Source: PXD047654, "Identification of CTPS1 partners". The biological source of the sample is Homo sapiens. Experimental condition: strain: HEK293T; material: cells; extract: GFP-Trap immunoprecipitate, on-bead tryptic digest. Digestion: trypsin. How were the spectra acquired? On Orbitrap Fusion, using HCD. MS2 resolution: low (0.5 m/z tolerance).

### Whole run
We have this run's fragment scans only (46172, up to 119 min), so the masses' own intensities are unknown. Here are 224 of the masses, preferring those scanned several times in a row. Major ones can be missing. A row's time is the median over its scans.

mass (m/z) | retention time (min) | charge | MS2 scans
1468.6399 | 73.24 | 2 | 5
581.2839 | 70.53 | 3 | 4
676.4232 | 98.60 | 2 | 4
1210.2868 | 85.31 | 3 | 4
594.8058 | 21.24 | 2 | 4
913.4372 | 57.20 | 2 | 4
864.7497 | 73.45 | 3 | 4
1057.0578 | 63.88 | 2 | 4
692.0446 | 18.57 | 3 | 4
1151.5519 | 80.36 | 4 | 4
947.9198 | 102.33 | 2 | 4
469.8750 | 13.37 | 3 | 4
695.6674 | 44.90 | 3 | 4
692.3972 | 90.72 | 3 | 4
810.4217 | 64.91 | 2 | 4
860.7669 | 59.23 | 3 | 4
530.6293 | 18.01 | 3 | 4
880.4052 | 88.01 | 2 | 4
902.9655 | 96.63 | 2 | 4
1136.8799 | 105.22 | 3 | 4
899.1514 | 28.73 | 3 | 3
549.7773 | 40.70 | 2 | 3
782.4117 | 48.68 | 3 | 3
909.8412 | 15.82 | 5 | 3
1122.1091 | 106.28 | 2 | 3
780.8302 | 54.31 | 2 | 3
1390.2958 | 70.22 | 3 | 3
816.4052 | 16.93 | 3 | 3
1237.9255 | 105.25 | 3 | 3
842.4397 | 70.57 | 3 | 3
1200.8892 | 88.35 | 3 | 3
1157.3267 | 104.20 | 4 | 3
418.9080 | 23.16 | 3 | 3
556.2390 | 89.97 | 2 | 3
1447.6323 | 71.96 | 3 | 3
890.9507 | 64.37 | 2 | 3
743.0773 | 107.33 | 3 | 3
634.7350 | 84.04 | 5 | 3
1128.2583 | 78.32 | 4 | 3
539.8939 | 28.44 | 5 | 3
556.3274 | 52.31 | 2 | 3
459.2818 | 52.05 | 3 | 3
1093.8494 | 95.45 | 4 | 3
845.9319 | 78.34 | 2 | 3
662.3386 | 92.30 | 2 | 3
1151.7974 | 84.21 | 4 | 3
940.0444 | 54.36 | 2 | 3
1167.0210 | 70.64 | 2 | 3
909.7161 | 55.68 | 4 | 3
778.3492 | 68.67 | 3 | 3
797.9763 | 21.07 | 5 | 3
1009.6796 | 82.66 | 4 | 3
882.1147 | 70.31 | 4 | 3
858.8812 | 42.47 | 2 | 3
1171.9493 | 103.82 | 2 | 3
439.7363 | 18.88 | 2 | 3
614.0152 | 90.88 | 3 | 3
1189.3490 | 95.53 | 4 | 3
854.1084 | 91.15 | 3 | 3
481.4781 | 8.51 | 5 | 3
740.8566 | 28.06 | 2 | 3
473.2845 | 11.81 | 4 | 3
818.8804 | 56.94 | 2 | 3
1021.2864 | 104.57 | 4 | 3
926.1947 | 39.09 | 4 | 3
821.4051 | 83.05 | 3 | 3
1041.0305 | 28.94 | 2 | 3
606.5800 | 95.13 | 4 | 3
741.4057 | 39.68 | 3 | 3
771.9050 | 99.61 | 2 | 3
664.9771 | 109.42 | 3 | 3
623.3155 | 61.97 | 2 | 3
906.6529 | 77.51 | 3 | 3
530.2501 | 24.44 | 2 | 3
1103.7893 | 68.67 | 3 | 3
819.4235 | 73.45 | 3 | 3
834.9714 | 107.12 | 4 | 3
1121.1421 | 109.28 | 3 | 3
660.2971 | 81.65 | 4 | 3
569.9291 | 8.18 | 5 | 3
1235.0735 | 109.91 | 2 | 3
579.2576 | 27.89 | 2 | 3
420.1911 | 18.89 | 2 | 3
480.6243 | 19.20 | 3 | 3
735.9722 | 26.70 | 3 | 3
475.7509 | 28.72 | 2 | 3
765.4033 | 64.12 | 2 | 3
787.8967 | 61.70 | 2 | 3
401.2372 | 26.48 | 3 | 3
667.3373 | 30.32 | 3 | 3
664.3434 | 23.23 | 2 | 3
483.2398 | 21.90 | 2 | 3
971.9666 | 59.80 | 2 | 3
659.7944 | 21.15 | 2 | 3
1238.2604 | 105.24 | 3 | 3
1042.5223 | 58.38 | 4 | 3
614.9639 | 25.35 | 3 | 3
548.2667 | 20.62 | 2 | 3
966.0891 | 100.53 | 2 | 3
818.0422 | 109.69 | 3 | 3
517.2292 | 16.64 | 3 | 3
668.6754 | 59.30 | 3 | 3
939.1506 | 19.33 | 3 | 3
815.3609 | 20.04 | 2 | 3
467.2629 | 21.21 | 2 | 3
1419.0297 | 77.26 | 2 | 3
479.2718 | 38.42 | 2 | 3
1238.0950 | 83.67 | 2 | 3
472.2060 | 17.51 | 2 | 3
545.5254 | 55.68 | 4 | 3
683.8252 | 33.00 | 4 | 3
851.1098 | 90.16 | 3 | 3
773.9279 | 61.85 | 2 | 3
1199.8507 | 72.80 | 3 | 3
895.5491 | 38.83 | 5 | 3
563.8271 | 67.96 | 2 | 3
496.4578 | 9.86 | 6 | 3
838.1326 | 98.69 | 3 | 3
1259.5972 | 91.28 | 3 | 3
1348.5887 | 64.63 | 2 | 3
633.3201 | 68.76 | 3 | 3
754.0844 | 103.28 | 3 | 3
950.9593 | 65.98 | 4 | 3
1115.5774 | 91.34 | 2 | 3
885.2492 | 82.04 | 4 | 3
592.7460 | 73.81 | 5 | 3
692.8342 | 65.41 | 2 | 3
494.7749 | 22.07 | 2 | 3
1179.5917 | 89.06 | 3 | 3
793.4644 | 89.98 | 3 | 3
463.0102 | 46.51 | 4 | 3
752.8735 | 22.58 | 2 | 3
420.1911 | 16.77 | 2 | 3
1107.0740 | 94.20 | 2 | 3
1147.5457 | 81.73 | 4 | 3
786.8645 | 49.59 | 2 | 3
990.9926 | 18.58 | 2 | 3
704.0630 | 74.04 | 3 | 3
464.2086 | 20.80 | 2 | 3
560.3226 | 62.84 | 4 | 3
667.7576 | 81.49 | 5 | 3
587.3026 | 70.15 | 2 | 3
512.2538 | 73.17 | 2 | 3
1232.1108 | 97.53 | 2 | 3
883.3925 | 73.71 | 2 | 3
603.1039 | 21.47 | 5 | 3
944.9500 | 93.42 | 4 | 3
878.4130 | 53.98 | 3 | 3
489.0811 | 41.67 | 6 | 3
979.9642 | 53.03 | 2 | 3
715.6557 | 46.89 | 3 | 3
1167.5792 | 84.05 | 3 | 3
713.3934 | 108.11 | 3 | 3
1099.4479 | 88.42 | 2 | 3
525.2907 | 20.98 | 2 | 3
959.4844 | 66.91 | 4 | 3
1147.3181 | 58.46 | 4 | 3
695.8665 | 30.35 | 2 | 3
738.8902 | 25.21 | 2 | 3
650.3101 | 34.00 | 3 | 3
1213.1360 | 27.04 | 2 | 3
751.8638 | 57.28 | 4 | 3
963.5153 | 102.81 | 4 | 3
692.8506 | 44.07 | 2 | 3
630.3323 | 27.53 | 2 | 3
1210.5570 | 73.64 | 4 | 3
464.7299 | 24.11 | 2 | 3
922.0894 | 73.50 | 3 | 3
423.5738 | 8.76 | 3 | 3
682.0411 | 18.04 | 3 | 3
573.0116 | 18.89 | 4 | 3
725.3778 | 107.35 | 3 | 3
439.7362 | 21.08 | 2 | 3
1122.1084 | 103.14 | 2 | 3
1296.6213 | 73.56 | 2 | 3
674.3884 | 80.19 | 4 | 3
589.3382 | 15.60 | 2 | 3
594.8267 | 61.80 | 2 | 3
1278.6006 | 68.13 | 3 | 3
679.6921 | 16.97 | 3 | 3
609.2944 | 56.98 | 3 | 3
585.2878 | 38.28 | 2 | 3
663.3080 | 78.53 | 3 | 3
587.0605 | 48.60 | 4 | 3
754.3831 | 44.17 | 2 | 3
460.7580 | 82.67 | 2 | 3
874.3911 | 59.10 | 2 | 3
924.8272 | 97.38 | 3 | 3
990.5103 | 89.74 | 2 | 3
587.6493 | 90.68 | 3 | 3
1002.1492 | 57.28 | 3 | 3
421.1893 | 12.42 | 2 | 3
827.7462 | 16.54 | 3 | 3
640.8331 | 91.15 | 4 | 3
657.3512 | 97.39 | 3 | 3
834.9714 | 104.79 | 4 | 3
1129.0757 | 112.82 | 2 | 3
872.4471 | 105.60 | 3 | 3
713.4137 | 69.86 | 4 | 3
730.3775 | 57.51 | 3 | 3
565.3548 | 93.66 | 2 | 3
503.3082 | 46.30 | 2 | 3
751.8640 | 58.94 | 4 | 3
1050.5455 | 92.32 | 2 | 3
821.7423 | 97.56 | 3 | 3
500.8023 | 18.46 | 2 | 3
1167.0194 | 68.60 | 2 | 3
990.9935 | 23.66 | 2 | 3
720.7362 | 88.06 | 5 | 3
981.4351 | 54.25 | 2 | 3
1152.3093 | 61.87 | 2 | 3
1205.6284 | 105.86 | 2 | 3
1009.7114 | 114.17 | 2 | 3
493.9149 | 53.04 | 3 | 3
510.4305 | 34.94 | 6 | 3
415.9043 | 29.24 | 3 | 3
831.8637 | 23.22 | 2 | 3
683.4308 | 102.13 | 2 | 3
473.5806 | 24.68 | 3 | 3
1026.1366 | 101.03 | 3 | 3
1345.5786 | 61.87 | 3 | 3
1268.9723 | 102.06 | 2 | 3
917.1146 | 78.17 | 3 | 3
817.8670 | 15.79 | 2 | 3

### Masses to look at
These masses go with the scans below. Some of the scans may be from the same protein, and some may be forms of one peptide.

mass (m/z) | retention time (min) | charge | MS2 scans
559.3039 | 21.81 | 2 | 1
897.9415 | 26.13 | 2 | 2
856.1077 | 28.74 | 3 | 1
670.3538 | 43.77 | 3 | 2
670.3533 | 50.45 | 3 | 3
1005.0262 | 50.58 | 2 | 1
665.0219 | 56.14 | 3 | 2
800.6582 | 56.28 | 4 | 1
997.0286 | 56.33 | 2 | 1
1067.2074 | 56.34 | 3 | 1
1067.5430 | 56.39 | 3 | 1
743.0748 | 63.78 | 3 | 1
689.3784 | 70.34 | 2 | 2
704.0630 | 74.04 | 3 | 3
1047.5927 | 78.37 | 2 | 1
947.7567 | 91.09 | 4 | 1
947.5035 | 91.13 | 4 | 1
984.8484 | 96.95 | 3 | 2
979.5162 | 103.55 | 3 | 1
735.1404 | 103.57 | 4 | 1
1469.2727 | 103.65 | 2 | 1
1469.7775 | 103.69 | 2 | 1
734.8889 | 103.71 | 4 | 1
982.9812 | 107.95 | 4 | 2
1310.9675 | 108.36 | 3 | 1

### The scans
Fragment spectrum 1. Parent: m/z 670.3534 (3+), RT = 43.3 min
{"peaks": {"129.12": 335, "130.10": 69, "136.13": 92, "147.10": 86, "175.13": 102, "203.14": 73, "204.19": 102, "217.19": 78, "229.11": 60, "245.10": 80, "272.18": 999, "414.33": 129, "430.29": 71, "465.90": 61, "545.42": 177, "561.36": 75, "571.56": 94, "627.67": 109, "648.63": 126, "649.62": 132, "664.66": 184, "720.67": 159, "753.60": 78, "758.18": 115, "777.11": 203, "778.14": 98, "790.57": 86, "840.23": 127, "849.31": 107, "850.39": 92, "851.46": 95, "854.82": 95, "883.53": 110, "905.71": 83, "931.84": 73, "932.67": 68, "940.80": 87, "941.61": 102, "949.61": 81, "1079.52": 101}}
Fragment ions:
mz,ion
147.10,y1
204.19,y2
414.33,y4
561.36,y5
465.90,y8^2+
790.57,y13^2+
840.23,y14^2+
905.71,y15^2+
430.29,b4
851.46,b7
1079.52,b9
129.12,y1-18
664.66,precursor-18^3+
136.13,imm(Y)
Peptide call: KAMVEYEIDLQKM[+15.9949]PLGK
Certainty: high
Lower-ranked matches: n/a
Protein: Poly [ADP-ribose] polymerase 1 (PARP1, P09874)

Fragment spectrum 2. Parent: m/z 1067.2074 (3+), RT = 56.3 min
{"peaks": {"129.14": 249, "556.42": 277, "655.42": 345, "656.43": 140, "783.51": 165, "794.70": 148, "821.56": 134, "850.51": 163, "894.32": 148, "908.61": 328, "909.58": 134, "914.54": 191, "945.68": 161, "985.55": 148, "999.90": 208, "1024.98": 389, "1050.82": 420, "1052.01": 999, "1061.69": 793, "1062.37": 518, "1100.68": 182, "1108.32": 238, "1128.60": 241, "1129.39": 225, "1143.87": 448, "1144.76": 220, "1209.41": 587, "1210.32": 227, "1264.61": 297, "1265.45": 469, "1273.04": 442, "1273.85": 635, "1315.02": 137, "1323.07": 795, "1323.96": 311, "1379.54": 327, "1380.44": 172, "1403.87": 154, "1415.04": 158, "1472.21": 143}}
Fragment ions:
mz,ion
821.56,y7
908.61,y8
1403.87,y12
794.70,y14^2+
894.32,y16^2+
1050.82,y19^2+
1108.32,y20^2+
1143.87,y21^2+
1209.41,y22^2+
1273.04,y23^2+
1323.07,y24^2+
1379.54,y25^2+
1415.04,y26^2+
1472.21,y27^2+
1024.98,y28^3+
556.42,b5
655.42,b6
783.51,b7
914.54,b8
985.55,b9
1100.68,b10
999.90,b27^3+
129.14,y1-18
1061.69,precursor-18^3+
656.43,b6 isotope
909.58,y8 isotope
Peptide call: KENALVQMADANQAQLAMNHLSGQRLYGK
Certainty: high
Lower-ranked matches: n/a
Protein: Polypyrimidine tract-binding protein 3 (PTBP3, O95758)

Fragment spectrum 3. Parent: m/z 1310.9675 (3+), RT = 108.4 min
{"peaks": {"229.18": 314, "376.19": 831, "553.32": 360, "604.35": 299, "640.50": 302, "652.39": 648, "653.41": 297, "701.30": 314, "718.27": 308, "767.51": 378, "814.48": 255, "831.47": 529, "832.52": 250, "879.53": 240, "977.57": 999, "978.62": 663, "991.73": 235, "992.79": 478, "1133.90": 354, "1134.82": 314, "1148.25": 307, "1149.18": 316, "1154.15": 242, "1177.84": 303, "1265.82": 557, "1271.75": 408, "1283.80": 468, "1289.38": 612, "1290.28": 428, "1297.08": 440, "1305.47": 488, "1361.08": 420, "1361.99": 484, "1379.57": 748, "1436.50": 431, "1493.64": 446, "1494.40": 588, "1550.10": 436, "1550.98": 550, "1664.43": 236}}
Fragment ions:
mz,ion
991.73,y18^2+
1265.82,y23^2+
1379.57,y25^2+
1436.50,y26^2+
1493.64,y27^2+
1550.10,y28^2+
1148.25,y31^3+
229.18,b2
376.19,b3
604.35,b5
718.27,b6
831.47,b7
814.48,b7-17
832.52,b7 isotope
Peptide call: VEM[+15.9949]LDNLLDIEVAYSLLRGGSDDSSKDPIDVN[+0.9840]YEK selected as M+1
Certainty: medium
Lower-ranked matches: n/a
Protein: Poly [ADP-ribose] polymerase 1 (PARP1, P09874), if the peptide is right

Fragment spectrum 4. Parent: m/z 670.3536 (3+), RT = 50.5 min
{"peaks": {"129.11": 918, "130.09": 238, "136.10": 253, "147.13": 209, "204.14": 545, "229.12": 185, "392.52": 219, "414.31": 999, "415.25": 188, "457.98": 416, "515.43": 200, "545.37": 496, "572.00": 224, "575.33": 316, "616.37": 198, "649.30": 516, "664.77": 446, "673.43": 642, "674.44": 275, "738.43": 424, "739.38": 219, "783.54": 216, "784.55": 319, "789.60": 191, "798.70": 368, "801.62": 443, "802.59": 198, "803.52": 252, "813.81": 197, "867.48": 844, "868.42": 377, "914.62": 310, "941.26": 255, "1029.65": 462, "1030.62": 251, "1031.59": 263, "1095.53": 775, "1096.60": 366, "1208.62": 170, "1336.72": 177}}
Same precursor as scan 1, but 7 min later. A modification may sit on another residue here, which would move the fragments between the two sites. Recurring here: scan 1's y1, y2 and y4.
Fragment ions:
mz,ion
147.13,y1
204.14,y2
414.31,y4
545.37,y5
673.43,y6
801.62,y7
914.62,y8
457.98,y8^2+
1029.65,y9
515.43,y9^2+
572.00,y10^2+
941.26,y16^2+
575.33,b5
738.43,b6
867.48,b7
1095.53,b9
1208.62,b10
1336.72,b11
798.70,b13^2+
129.11,y1-18
783.54,y7-18
789.60,b13-18^2+
664.77,precursor-18^3+
136.10,imm(Y)
415.25,y4 isotope
674.44,y6 isotope
739.38,b6 isotope
802.59,y7 isotope
868.42,b7 isotope
1030.62,y9 isotope
1096.60,b9 isotope
Peptide call: KAM[+15.9949]VEYEIDLQKMPLGK
Certainty: high
Lower-ranked matches: n/a
Protein: Poly [ADP-ribose] polymerase 1 (PARP1, P09874)

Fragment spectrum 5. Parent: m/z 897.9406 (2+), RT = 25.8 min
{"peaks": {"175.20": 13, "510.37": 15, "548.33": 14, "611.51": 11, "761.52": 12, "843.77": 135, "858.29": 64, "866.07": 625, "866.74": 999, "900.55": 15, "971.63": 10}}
Fragment ions:
mz,ion
175.20,y1
548.33,y5
510.37,b6
761.52,b9
971.63,b11
Peptide call: R[+28.0313]GGPGGPPGPLM[+15.9949]EQMGGR
Certainty: very low
Lower-ranked matches: R[+28.0313]GGPGGPPGPLMEQM[+15.9949]GGR - very low
Protein: RNA-binding protein EWS (EWSR1, Q01844), if the peptide is right

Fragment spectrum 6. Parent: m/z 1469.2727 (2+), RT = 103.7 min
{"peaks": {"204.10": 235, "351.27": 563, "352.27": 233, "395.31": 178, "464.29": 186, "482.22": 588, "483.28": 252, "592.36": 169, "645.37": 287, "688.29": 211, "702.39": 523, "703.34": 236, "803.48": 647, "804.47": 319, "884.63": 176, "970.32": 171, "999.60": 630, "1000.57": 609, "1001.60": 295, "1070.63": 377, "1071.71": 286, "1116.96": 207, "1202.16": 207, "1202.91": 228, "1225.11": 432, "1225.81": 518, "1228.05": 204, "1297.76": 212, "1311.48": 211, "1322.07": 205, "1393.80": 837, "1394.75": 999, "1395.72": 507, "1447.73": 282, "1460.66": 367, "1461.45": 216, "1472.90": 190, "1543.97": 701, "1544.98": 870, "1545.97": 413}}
Fragment ions:
mz,ion
204.10,y2
351.27,y3
482.22,y4
645.37,y5
702.39,y6
803.48,y7
999.60,y9
1070.63,y10
1393.80,y13
1116.96,y21^2+
464.29,b4
592.36,b6
1472.90,b14
1543.97,b15
1447.73,y14-17
688.29,b7-17
1460.66,precursor-17^2+
483.28,y4 isotope
703.34,y6 isotope
804.47,y7 isotope
1071.71,y10 isotope
Peptide call: TTNFAGILSQGLRIAPPEAPVTGYMFGK selected as M+1
Certainty: high
Lower-ranked matches: n/a
Protein: Poly [ADP-ribose] polymerase 1 (PARP1, P09874)

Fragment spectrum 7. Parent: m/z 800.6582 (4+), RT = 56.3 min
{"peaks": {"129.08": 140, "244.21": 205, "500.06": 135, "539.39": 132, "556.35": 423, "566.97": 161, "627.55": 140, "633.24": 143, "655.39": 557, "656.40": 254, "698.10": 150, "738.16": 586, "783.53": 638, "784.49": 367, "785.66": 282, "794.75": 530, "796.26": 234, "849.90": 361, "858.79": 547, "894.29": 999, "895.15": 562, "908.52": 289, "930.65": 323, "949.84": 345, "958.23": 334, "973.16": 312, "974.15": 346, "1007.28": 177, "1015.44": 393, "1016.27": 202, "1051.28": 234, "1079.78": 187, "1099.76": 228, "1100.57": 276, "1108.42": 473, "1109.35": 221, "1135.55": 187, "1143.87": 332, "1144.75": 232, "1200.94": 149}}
Same neutral mass as scan 2, in a different charge state and at about the same time. Shared peaks include that scan's b6, b7, b10, y8, y14^2+, y16^2+, y20^2+ and y21^2+.
Fragment ions:
mz,ion
908.52,y8
738.16,y13^2+
794.75,y14^2+
858.79,y15^2+
894.29,y16^2+
958.23,y17^2+
1015.44,y18^2+
1108.42,y20^2+
1143.87,y21^2+
556.35,b5
655.39,b6
783.53,b7
1100.57,b10
129.08,y1-18
539.39,b5-17
796.26,precursor-18^4+
656.40,b6 isotope
784.49,b7 isotope
Peptide call: KENALVQMADANQAQLAMNHLSGQRLYGK
Certainty: high
Lower-ranked matches: n/a
Protein: Polypyrimidine tract-binding protein 3 (PTBP3, O95758)

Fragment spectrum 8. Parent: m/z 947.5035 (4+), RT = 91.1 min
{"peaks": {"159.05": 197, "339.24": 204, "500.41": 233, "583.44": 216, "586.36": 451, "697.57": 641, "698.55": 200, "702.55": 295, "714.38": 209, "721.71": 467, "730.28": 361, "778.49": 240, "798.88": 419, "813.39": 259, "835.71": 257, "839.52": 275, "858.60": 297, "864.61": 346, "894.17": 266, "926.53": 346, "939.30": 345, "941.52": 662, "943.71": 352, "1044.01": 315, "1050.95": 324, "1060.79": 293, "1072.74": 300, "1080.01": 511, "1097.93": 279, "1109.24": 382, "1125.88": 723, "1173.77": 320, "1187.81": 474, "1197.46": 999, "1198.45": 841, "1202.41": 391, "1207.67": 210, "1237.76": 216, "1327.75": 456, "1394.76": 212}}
Fragment ions:
mz,ion
702.55,y6
500.41,y9^2+
697.57,y13^2+
1060.79,y20^2+
1173.77,y22^2+
1202.41,y23^2+
1237.76,y24^2+
1080.01,y31^3+
1125.88,y32^3+
1187.81,y33^3+
721.71,b13^2+
1197.46,b22^2+
798.88,b22^3+
1394.76,b26^2+
159.05,imm(W)
Peptide call: LLWHGSRTTNFAGILSQ[+0.9840]GLRIAPPEAPVTGYMFGK
Certainty: very low
Lower-ranked matches: LLWHGSRTTNFAGILSQGLRIAPPEAPVTGYMFGK selected as M+1 - very low; LLWHGSRTTN[+0.9840]FAGILSQGLRIAPPEAPVTGYMFGK - very low
Protein: Poly [ADP-ribose] polymerase 1 (PARP1, P09874), if the peptide is right

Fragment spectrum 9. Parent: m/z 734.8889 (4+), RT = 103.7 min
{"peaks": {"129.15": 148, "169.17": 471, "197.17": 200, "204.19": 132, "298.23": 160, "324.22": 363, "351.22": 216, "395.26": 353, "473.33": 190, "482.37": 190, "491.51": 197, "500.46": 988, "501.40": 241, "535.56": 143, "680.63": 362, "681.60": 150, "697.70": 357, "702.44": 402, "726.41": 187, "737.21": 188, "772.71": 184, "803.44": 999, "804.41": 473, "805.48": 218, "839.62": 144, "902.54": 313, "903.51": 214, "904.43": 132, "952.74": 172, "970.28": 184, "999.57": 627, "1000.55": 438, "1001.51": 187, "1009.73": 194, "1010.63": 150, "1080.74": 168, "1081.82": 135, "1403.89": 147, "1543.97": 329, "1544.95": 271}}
Fragment ions:
mz,ion
204.19,y2
351.22,y3
482.37,y4
702.44,y6
803.44,y7
902.54,y8
999.57,y9
500.46,y9^2+
697.70,y13^2+
952.74,y18^2+
680.63,b13^2+
737.21,b14^2+
1543.97,b15
772.71,b15^2+
129.15,y1-18
804.41,y7 isotope
903.51,y8 isotope
1000.55,y9 isotope
1544.95,b15 isotope
Peptide call: TTNFAGILSQGLRIAPPEAPVTGYMFGK
Certainty: fairly high
Lower-ranked matches: n/a
Protein: Poly [ADP-ribose] polymerase 1 (PARP1, P09874)

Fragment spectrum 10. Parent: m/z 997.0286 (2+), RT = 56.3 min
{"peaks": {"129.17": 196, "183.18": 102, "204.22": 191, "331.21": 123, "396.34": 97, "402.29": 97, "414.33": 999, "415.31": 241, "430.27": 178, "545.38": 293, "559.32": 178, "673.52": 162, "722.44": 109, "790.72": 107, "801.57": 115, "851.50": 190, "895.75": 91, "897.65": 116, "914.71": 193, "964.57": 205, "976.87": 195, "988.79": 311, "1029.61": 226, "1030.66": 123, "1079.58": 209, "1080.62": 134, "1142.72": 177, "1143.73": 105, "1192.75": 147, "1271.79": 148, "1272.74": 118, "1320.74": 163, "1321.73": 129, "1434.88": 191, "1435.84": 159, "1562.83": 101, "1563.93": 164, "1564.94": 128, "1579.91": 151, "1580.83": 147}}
Compared with scan 1, the neutral mass is about 16.00 Da lighter. The peaks in common include that scan's b4, b7, b9, y2 and y4. Shifted by that mass: scan 1's y5 to 545.38.
Fragment ions:
mz,ion
204.22,y2
414.33,y4
545.38,y5
673.52,y6
801.57,y7
914.71,y8
1029.61,y9
1142.72,y10
1271.79,y11
1434.88,y12
1563.93,y13
331.21,b3
430.27,b4
559.32,b5
722.44,b6
851.50,b7
964.57,b8
1079.58,b9
1192.75,b10
1320.74,b11
1579.91,b13
790.72,b13^2+
895.75,b15^2+
129.17,y1-18
396.34,y4-18
183.18,b2-17
1562.83,b13-17
402.29,a4
897.65,y8-17 or y15^2+
415.31,y4 isotope
1030.66,y9 isotope
1080.62,b9 isotope
1143.73,y10 isotope
1272.74,y11 isotope
1321.73,b11 isotope
1435.84,y12 isotope
1564.94,y13 isotope
1580.83,b13 isotope
Peptide call: KAMVEYEIDLQKMPLGK
Certainty: high
Lower-ranked matches: n/a
Protein: Poly [ADP-ribose] polymerase 1 (PARP1, P09874)

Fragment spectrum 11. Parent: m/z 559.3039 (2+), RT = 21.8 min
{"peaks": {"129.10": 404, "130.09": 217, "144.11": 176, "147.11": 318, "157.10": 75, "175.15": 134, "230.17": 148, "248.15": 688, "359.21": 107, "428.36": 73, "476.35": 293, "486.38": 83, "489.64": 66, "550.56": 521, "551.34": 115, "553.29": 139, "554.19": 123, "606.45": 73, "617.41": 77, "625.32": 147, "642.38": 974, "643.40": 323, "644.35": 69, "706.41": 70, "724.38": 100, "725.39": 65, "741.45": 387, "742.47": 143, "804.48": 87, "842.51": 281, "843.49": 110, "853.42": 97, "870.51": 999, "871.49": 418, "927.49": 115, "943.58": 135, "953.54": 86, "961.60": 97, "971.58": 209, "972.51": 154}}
Fragment ions:
mz,ion
147.11,y1
248.15,y2
476.35,y4
961.60,y8
642.38,b5
741.45,b6
870.51,b7
971.58,b8
486.38,b8^2+
230.17,y2-18
359.21,y3-18
625.32,b5-17
724.38,b6-17
853.42,b7-17
953.54,b8-18
428.36,a3
842.51,a7
129.10,a1 or y1-18
943.58,a8 or y8-18
550.56,precursor-18^2+
643.40,b5 isotope
742.47,b6 isotope
871.49,b7 isotope
972.51,b8 isotope
Peptide call: RWIADVETK
Certainty: high
Lower-ranked matches: n/a
Protein: E3 ISG15--protein ligase HERC5 (HERC5, Q9UII4)

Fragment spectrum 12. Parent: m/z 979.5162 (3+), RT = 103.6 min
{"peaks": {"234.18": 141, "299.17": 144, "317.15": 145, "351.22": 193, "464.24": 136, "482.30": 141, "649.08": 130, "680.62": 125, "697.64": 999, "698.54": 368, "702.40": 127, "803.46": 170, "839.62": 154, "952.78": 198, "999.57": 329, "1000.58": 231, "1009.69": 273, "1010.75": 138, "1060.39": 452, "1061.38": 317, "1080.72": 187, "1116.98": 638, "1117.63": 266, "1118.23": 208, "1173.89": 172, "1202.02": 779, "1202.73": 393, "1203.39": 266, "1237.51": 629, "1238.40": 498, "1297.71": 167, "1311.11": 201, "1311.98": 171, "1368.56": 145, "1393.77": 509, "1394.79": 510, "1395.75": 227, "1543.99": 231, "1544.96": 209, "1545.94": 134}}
Same neutral mass as scan 9, in a different charge state and at about the same time. The peaks in common include scan 9's b15, y3, y4, y6, y7, y9, y13^2+ and y18^2+.
Fragment ions:
mz,ion
351.22,y3
482.30,y4
702.40,y6
803.46,y7
999.57,y9
649.08,y12^2+
1393.77,y13
697.64,y13^2+
952.78,y18^2+
1060.39,y20^2+
1116.98,y21^2+
1202.02,y23^2+
1237.51,y24^2+
1311.11,y25^2+
317.15,b3
464.24,b4
680.62,b13^2+
1543.99,b15
1118.23,b22^2+
299.17,b3-18
1000.58,y9 isotope
1394.79,y13 isotope
1544.96,b15 isotope
Peptide call: TTNFAGILSQGLRIAPPEAPVTGYMFGK
Certainty: high
Lower-ranked matches: n/a
Protein: Poly [ADP-ribose] polymerase 1 (PARP1, P09874)

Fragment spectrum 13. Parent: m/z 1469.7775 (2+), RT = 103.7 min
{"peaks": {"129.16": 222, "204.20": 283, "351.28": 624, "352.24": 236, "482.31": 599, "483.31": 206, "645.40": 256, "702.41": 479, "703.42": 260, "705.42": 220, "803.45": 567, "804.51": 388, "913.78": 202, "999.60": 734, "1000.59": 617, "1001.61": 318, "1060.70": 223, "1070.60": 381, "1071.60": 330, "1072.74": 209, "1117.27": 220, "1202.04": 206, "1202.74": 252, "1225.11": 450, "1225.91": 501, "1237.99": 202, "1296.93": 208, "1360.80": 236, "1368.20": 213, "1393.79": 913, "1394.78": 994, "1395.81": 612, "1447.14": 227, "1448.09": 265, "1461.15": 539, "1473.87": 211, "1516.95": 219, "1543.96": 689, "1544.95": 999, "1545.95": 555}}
Fragment ions:
mz,ion
204.20,y2
351.28,y3
482.31,y4
645.40,y5
702.41,y6
803.45,y7
999.60,y9
1070.60,y10
1393.79,y13
1202.04,y23^2+
1368.20,y26^2+
705.42,b7
1543.96,b15
129.16,y1-18
483.31,y4 isotope
703.42,y6 isotope
1394.78,y13 isotope
Peptide call: TTNFAGILSQGLRIAPPEAPVTGYMFGK selected as M+2
Certainty: medium
Lower-ranked matches: TTNFAGILSQ[+0.9840]GLRIAPPEAPVTGYMFGK selected as M+1 - very low
Protein: Poly [ADP-ribose] polymerase 1 (PARP1, P09874)

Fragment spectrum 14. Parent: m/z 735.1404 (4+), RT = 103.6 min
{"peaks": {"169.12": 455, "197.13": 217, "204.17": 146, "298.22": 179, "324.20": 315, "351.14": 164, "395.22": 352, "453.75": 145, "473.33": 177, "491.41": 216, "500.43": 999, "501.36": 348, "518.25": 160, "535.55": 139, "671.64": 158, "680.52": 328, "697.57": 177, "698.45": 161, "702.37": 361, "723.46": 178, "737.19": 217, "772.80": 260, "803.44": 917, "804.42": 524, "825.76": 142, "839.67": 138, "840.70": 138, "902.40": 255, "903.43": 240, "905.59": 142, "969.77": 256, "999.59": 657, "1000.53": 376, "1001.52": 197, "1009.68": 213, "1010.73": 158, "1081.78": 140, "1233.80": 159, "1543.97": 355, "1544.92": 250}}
Fragment ions:
mz,ion
204.17,y2
351.14,y3
702.37,y6
803.44,y7
902.40,y8
999.59,y9
500.43,y9^2+
697.57,y13^2+
905.59,b9
680.52,b13^2+
737.19,b14^2+
1543.97,b15
772.80,b15^2+
969.77,b19^2+
518.25,b5-17
804.42,y7 isotope
1000.53,y9 isotope
1544.92,b15 isotope
Peptide call: TTNFAGILSQGLRIAPPEAPVTGYMFGK selected as M+1
Certainty: fairly high
Lower-ranked matches: n/a
Protein: Poly [ADP-ribose] polymerase 1 (PARP1, P09874)

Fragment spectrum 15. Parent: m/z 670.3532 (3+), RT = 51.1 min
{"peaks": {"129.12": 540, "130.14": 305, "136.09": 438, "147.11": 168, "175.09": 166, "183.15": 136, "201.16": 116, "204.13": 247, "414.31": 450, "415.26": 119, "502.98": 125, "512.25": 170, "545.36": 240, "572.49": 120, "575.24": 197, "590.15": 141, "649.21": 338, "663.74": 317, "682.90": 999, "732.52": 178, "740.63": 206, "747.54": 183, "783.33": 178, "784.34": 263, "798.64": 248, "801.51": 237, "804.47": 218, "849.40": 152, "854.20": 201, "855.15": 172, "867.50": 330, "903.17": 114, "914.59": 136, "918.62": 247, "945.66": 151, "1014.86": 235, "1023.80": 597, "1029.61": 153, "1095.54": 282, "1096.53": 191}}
Same precursor as scan 1, but 8 min later. A modification may sit on another residue here, which would move the fragments between the two sites. Recurring here: that scan's y1, y2 and y4.
Fragment ions:
mz,ion
147.11,y1
204.13,y2
414.31,y4
545.36,y5
801.51,y7
914.59,y8
1029.61,y9
575.24,b5
867.50,b7
1095.54,b9
798.64,b13^2+
129.12,y1-18
183.15,b2-17
849.40,b7-18
136.09,imm(Y)
415.26,y4 isotope
1096.53,b9 isotope
Peptide call: KAM[+15.9949]VEYEIDLQKMPLGK
Certainty: high
Lower-ranked matches: n/a
Protein: Poly [ADP-ribose] polymerase 1 (PARP1, P09874)

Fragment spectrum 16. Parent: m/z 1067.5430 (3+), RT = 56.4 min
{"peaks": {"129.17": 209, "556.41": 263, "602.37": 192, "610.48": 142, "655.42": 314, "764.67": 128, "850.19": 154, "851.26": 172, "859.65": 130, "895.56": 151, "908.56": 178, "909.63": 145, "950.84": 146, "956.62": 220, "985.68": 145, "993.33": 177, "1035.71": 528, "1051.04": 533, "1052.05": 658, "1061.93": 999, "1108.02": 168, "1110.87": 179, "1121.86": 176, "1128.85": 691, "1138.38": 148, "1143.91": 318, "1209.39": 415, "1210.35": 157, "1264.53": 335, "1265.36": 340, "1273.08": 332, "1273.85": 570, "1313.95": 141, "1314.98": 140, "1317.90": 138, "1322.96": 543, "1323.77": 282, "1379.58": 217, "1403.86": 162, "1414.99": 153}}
Fragment ions:
mz,ion
764.67,y6
908.56,y8
1403.86,y12
1051.04,y19^2+
1108.02,y20^2+
1143.91,y21^2+
1209.39,y22^2+
1273.08,y23^2+
1322.96,y24^2+
1379.58,y25^2+
1414.99,y26^2+
556.41,b5
655.42,b6
985.68,b9
129.17,y1-18
1313.95,y24-18^2+
Peptide call: KENALVQMADANQAQLAMNHLSGQRLYGK selected as M+1
Certainty: fairly high
Lower-ranked matches: n/a
Protein: Polypyrimidine tract-binding protein 3 (PTBP3, O95758)

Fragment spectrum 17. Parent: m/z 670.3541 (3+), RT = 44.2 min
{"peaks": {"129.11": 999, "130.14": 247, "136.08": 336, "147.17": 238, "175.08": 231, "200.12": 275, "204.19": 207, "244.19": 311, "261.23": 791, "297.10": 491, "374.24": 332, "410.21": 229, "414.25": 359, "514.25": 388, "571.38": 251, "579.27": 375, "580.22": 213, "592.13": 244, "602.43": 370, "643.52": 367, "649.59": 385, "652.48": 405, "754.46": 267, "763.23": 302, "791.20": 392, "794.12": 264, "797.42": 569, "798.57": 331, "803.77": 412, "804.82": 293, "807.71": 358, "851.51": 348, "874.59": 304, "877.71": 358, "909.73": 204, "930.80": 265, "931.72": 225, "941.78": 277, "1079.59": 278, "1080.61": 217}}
Same precursor as scan 4, but 6 min earlier. A modification may sit on another residue here, which would move the fragments between the two sites. Recurring here: scan 4's y1, y2 and y4.
Fragment ions:
mz,ion
147.17,y1
204.19,y2
414.25,y4
930.80,y8
200.12,b2
851.51,b7
1079.59,b9
129.11,y1-18
136.08,imm(Y)
1080.61,b9 isotope
Peptide call: KAMVEYEIDLQKM[+15.9949]PLGK
Certainty: fairly high
Lower-ranked matches: n/a
Protein: Poly [ADP-ribose] polymerase 1 (PARP1, P09874)

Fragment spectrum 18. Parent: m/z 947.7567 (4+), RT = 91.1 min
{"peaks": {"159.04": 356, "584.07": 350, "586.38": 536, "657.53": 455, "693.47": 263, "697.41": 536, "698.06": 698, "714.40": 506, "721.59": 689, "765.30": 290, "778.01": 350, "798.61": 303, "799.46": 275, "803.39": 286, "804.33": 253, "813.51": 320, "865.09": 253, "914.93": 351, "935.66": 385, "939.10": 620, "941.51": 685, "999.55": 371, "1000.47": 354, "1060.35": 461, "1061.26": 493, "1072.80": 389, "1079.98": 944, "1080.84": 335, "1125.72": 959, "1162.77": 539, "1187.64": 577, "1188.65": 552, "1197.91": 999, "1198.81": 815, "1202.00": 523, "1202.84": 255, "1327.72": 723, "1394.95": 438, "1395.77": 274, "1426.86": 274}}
Fragment ions:
mz,ion
803.39,y7
999.55,y9
697.41,y13^2+
1060.35,y20^2+
1202.00,y23^2+
1079.98,y31^3+
1187.64,y33^3+
584.07,b10^2+
657.53,b11^2+
721.59,b13^2+
778.01,b14^2+
798.61,b22^3+
159.04,imm(W)
Peptide call: LLWHGSRTTNFAGILSQGLRIAPPEAPVTGYMFGK selected as M+2
Certainty: fairly high
Lower-ranked matches: n/a
Protein: Poly [ADP-ribose] polymerase 1 (PARP1, P09874)

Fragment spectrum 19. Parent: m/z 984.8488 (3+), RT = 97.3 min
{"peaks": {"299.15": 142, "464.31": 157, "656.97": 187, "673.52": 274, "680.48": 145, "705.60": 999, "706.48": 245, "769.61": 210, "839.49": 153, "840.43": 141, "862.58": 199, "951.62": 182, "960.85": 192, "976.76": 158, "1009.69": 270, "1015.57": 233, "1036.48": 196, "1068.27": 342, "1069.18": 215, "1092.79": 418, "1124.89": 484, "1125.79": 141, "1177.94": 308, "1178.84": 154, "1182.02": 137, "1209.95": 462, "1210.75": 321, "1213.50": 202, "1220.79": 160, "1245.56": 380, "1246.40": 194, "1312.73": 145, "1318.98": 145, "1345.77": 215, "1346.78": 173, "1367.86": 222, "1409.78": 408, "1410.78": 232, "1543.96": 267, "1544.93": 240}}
Against scan 12, the neutral mass is about 16.00 Da heavier. Shared peaks include scan 12's b4, b13^2+ and b15. Shifted by that mass, divided by the ion's charge: scan 12's y9 to 1015.57, y12^2+ to 656.97, y13 to 1409.78, y20^2+ to 1068.27, y21^2+ to 1124.89.
Fragment ions:
mz,ion
1015.57,y9
1312.73,y12
656.97,y12^2+
1409.78,y13
1068.27,y20^2+
1124.89,y21^2+
1209.95,y23^2+
1245.56,y24^2+
1318.98,y25^2+
464.31,b4
680.48,b13^2+
1543.96,b15
299.15,b3-18
705.60,b7 or y13^2+
951.62,y27^3+ or y18-18^2+
960.85,y18^2+ or b19-18^2+
1410.78,y13 isotope
1544.93,b15 isotope
Peptide call: TTNFAGILSQGLRIAPPEAPVTGYM[+15.9949]FGK
Certainty: fairly high
Lower-ranked matches: n/a
Protein: Poly [ADP-ribose] polymerase 1 (PARP1, P09874)

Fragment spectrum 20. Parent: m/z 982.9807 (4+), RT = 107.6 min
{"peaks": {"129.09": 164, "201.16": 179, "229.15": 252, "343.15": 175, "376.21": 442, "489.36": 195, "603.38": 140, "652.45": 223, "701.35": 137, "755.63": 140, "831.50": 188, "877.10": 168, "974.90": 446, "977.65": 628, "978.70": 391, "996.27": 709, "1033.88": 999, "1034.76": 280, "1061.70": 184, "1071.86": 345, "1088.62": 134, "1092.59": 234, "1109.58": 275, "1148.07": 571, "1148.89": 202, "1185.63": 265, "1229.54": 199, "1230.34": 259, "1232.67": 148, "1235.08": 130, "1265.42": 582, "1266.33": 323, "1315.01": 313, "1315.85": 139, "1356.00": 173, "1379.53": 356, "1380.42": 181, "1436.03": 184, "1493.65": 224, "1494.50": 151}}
Fragment ions:
mz,ion
652.45,y5
977.65,y8
1092.59,y9
755.63,y13^2+
1148.07,y21^2+
1229.54,y22^2+
1265.42,y23^2+
1315.01,y24^2+
877.10,y24^3+
1379.53,y25^2+
1436.03,y26^2+
1493.65,y27^2+
996.27,y27^3+
1033.88,y28^3+
1185.63,y32^3+
229.15,b2
376.21,b3
489.36,b4
831.50,b7
974.90,b17^2+
701.35,b6-17
201.16,a2
1109.58,b20^2+ or y30^3+
978.70,y8 isotope
Peptide call: VEM[+15.9949]LDNLLDIEVAYSLLRGGSDDSSKDPIDVNYEK
Certainty: fairly high
Lower-ranked matches: n/a
Protein: Poly [ADP-ribose] polymerase 1 (PARP1, P09874)

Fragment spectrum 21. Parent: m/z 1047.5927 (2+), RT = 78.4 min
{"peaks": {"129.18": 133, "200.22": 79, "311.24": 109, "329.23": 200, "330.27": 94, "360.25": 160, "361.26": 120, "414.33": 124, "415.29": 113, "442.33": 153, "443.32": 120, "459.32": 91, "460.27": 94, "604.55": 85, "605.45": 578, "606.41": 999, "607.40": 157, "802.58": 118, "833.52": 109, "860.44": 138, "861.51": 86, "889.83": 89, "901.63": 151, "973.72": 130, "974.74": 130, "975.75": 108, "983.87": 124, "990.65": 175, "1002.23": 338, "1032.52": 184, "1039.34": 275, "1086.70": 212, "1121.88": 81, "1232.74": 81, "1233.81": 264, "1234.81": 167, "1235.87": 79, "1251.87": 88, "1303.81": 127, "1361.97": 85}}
Fragment ions:
mz,ion
604.55,y6
861.51,y8
1121.88,y10
1234.81,y11
860.44,b7
973.72,b8
1086.70,b9
1233.81,b10
1361.97,b11
974.74,b17^2+
129.18,y1-18
200.22,y2-18
990.65,y9-18 or y17^2+
1235.87,y11 isotope
Peptide call: NRIAIYELLFKEGVMVAK
Certainty: high
Lower-ranked matches: n/a
Protein: Small ribosomal subunit protein eS10 (RPS10, P46783)

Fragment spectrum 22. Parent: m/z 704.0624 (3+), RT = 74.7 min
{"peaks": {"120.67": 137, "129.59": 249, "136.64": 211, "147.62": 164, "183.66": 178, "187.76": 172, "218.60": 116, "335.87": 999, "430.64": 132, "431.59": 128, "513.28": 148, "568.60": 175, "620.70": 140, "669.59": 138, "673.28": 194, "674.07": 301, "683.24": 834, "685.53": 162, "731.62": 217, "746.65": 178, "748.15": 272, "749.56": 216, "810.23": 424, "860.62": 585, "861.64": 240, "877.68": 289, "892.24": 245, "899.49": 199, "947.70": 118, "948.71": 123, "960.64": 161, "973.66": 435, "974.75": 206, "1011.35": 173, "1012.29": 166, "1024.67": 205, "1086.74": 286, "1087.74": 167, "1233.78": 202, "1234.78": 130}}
Compared with scan 21, the neutral mass is about 15.99 Da heavier. Shared peaks include scan 21's b7, b8, b9 and b10. Moved by the same mass: that scan's y8 to 877.68.
Fragment ions:
mz,ion
749.56,y7
877.68,y8
1024.67,y9
568.60,b5
731.62,b6
860.62,b7
973.66,b8
1086.74,b9
1233.78,b10
861.64,b7 isotope
974.75,b8 isotope
1087.74,b9 isotope
1234.78,b10 isotope
Peptide call: NRIAIYELLFKEGVM[+15.9949]VAK
Certainty: high
Lower-ranked matches: n/a
Protein: Small ribosomal subunit protein eS10 (RPS10, P46783)

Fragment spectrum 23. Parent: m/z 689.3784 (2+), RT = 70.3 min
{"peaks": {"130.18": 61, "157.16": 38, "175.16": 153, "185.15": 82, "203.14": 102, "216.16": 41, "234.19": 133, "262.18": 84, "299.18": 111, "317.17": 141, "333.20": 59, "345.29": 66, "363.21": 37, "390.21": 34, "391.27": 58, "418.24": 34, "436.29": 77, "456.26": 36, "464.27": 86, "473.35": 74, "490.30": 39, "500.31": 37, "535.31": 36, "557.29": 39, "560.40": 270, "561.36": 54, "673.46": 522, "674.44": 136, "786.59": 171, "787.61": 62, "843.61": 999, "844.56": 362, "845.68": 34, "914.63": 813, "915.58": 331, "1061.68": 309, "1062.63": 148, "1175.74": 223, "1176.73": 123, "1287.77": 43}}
Fragment ions:
mz,ion
345.29,y3
473.35,y4
560.40,y5
673.46,y6
786.59,y7
843.61,y8
914.63,y9
1061.68,y10
1175.74,y11
203.14,b2
317.17,b3
464.27,b4
535.31,b5
157.16,y1-18
456.26,y4-17
185.15,b2-18
299.18,b3-18
436.29,a4
175.16,y1 or a2
561.36,y5 isotope
674.44,y6 isotope
787.61,y7 isotope
844.56,y8 isotope
915.58,y9 isotope
1062.63,y10 isotope
1176.73,y11 isotope
Peptide call: TTNFAGILSQGLR
Certainty: high
Lower-ranked matches: n/a
Protein: Poly [ADP-ribose] polymerase 1 (PARP1, P09874)

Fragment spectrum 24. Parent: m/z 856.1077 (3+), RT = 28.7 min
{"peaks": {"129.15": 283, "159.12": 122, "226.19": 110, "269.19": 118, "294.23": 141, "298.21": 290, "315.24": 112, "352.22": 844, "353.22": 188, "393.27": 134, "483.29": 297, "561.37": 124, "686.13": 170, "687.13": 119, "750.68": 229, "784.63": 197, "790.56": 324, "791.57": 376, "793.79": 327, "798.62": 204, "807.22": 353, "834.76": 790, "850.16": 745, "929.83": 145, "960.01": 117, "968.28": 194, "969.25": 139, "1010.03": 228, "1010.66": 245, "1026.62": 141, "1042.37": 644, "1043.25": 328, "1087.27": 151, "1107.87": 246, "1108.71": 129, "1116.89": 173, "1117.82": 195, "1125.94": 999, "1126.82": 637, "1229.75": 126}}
Fragment ions:
mz,ion
294.23,y2
393.27,y3
929.83,y16^2+
1042.37,y18^2+
1107.87,y19^2+
784.63,y20^3+
352.22,b3
483.29,b4
686.13,b12^2+
1087.27,b19^2+
129.15,y1-18
807.22,b14^2+ or b21^3+
850.16,precursor-18^3+
353.22,b3 isotope
Peptide call: DVHMPKHPELADKNVPNLHVM[+15.9949]K selected as M+1
Certainty: medium
Lower-ranked matches: n/a
Protein: Small ribosomal subunit protein eS10 (RPS10, P46783) (or a close relative), if the peptide is right

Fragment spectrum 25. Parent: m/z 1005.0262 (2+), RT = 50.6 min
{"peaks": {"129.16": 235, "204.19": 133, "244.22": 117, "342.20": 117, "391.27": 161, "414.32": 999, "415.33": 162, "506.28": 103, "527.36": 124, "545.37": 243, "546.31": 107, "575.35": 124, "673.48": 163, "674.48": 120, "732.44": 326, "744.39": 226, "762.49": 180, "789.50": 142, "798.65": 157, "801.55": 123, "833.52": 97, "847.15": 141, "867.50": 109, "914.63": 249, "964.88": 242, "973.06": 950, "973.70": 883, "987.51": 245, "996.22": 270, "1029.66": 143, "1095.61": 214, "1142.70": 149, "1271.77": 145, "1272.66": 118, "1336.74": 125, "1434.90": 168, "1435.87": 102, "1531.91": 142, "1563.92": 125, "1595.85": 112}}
The same neutral mass as scan 15, at another charge and at about the same time. Recurring here: scan 15's b9, b13^2+, y2, y4, y5, y7, y8 and y9.
Fragment ions:
mz,ion
204.19,y2
414.32,y4
545.37,y5
673.48,y6
801.55,y7
914.63,y8
1029.66,y9
1142.70,y10
1271.77,y11
1434.90,y12
1563.92,y13
575.35,b5
867.50,b7
1095.61,b9
1336.74,b11
1595.85,b13
798.65,b13^2+
847.15,b14^2+
129.16,y1-18
527.36,y5-18
996.22,precursor-18^2+
415.33,y4 isotope
546.31,y5 isotope
1272.66,y11 isotope
1435.87,y12 isotope
Peptide call: KAM[+15.9949]VEYEIDLQKMPLGK
Certainty: high
Lower-ranked matches: n/a
Protein: Poly [ADP-ribose] polymerase 1 (PARP1, P09874)

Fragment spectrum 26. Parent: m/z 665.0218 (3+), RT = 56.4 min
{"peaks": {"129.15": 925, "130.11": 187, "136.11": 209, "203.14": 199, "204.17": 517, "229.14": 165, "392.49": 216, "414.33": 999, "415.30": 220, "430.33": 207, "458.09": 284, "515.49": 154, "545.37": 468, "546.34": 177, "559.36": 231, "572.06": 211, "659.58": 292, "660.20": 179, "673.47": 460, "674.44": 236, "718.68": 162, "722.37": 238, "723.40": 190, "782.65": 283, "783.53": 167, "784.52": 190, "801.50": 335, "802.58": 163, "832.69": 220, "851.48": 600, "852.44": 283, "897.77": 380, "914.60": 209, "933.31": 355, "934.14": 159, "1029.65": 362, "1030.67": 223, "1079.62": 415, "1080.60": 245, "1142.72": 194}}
Same neutral mass as scan 10, at another charge and at about the same time. Recurring here: scan 10's y2, y4, y5, y6, y7, y8, y9 and y10.
Fragment ions:
mz,ion
204.17,y2
414.33,y4
545.37,y5
673.47,y6
801.50,y7
914.60,y8
458.09,y8^2+
1029.65,y9
515.49,y9^2+
1142.72,y10
572.06,y10^2+
782.65,y13^2+
897.77,y15^2+
933.31,y16^2+
430.33,b4
559.36,b5
722.37,b6
851.48,b7
1079.62,b9
129.15,y1-18
784.52,y7-17
136.11,imm(Y)
415.30,y4 isotope
546.34,y5 isotope
674.44,y6 isotope
802.58,y7 isotope
852.44,b7 isotope
1030.67,y9 isotope
1080.60,b9 isotope
Peptide call: KAMVEYEIDLQKMPLGK
Certainty: high
Lower-ranked matches: n/a
Protein: Poly [ADP-ribose] polymerase 1 (PARP1, P09874)

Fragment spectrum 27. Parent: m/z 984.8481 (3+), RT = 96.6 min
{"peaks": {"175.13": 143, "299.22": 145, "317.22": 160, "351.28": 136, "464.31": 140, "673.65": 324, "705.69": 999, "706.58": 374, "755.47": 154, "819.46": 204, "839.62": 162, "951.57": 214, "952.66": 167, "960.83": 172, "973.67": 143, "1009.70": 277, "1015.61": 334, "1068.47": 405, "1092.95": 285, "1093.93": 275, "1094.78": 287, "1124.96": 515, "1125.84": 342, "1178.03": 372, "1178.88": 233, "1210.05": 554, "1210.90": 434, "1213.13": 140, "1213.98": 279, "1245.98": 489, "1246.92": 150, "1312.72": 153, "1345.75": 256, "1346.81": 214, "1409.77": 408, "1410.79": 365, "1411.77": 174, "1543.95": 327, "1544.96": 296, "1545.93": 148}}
The same precursor as scan 19. The peaks in common include that scan's b4, b15, y9, y12, y13, y20^2+, y21^2+ and y23^2+.
Fragment ions:
mz,ion
351.28,y3
819.46,y7
1015.61,y9
1312.72,y12
1409.77,y13
705.69,y13^2+
1068.47,y20^2+
1124.96,y21^2+
1210.05,y23^2+
317.22,b3
464.31,b4
1543.95,b15
299.22,b3-18
175.13,a2
951.57,y27^3+ or y18-18^2+
960.83,y18^2+ or b19-18^2+
1410.79,y13 isotope
1544.96,b15 isotope
Peptide call: TTNFAGILSQGLRIAPPEAPVTGYM[+15.9949]FGK
Certainty: fairly high
Lower-ranked matches: n/a
Protein: Poly [ADP-ribose] polymerase 1 (PARP1, P09874)

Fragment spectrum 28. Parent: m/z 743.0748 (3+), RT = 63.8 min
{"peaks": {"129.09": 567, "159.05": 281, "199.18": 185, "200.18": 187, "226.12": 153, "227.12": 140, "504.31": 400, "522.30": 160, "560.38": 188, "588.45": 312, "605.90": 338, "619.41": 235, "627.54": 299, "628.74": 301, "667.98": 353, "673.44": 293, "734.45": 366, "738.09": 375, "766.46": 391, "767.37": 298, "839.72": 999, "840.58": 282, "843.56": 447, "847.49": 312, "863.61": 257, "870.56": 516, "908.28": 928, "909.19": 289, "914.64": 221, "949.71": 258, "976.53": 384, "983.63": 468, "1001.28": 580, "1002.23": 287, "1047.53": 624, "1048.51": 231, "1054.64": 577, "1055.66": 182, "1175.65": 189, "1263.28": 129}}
Against scan 23, this peptide measures about 849.46 Da heavier. Recurring here: that scan's y5, y6, y8, y9 and y11.
Fragment ions:
mz,ion
560.38,y5
673.44,y6
843.56,y8
914.64,y9
1175.65,y11
588.45,y11^2+
839.72,y16^2+
908.28,y17^2+
605.90,y17^3+
1001.28,y18^2+
667.98,y18^3+
628.74,b17^3+
199.18,a2
522.30,a4 or y10-18^2+
159.05,imm(W)
Peptide call: LLWHGSRTTNFAGILSQGLR
Certainty: fairly high
Lower-ranked matches: n/a
Protein: Poly [ADP-ribose] polymerase 1 (PARP1, P09874)

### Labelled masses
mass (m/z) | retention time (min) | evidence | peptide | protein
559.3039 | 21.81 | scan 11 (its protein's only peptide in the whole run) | RWIADVETK | HERC5 (rests on one peptide)
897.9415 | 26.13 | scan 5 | R[+28.0313]GGPGGPPGPLM[+15.9949]EQMGGR (only a guess) | EWSR1, if the peptide is right
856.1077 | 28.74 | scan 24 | DVHMPKHPELADKNVPNLHVM[+15.9949]K selected as M+1 (uncertain) | RPS10 (or a close relative), if the peptide is right
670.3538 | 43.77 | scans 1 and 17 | KAMVEYEIDLQKM[+15.9949]PLGK | PARP1
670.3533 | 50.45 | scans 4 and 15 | KAM[+15.9949]VEYEIDLQKMPLGK | PARP1
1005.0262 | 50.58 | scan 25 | KAM[+15.9949]VEYEIDLQKMPLGK | PARP1
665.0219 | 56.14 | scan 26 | KAMVEYEIDLQKMPLGK | PARP1
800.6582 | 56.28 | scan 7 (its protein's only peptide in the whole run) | KENALVQMADANQAQLAMNHLSGQRLYGK | PTBP3 (rests on one peptide)
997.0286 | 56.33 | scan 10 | KAMVEYEIDLQKMPLGK | PARP1
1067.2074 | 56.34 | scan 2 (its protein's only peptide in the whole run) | KENALVQMADANQAQLAMNHLSGQRLYGK | PTBP3 (rests on one peptide)
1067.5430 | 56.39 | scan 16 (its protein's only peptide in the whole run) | KENALVQMADANQAQLAMNHLSGQRLYGK selected as M+1 | PTBP3 (rests on one peptide)
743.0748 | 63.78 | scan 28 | LLWHGSRTTNFAGILSQGLR | PARP1
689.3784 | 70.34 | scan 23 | TTNFAGILSQGLR | PARP1
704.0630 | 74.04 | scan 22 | NRIAIYELLFKEGVM[+15.9949]VAK | RPS10
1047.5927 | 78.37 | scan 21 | NRIAIYELLFKEGVMVAK | RPS10
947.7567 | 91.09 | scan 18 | LLWHGSRTTNFAGILSQGLRIAPPEAPVTGYMFGK selected as M+2 | PARP1
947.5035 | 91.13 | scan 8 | LLWHGSRTTNFAGILSQ[+0.9840]GLRIAPPEAPVTGYMFGK (only a guess) | PARP1, if the peptide is right
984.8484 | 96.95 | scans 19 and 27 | TTNFAGILSQGLRIAPPEAPVTGYM[+15.9949]FGK | PARP1
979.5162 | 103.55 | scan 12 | TTNFAGILSQGLRIAPPEAPVTGYMFGK | PARP1
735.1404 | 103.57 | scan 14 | TTNFAGILSQGLRIAPPEAPVTGYMFGK selected as M+1 | PARP1
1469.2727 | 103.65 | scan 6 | TTNFAGILSQGLRIAPPEAPVTGYMFGK selected as M+1 | PARP1
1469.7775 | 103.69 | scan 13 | TTNFAGILSQGLRIAPPEAPVTGYMFGK selected as M+2 (uncertain) | PARP1
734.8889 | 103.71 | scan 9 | TTNFAGILSQGLRIAPPEAPVTGYMFGK | PARP1
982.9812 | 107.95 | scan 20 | VEM[+15.9949]LDNLLDIEVAYSLLRGGSDDSSKDPIDVNYEK | PARP1
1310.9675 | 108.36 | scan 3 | VEM[+15.9949]LDNLLDIEVAYSLLRGGSDDSSKDPIDVN[+0.9840]YEK selected as M+1 (uncertain) | PARP1, if the peptide is right

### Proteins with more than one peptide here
- Scans 1, 4, 6, 9, 10, 12, 13, 14, 15, 17, 18, 19, 20, 23, 25, 26, 27 and 28: 6 peptides of Poly [ADP-ribose] polymerase 1 (PARP1, P09874). These scans cover residues 684-700, 762-796 and 859-893 of its 1014 residues. Scans 3 and 8 may belong here too.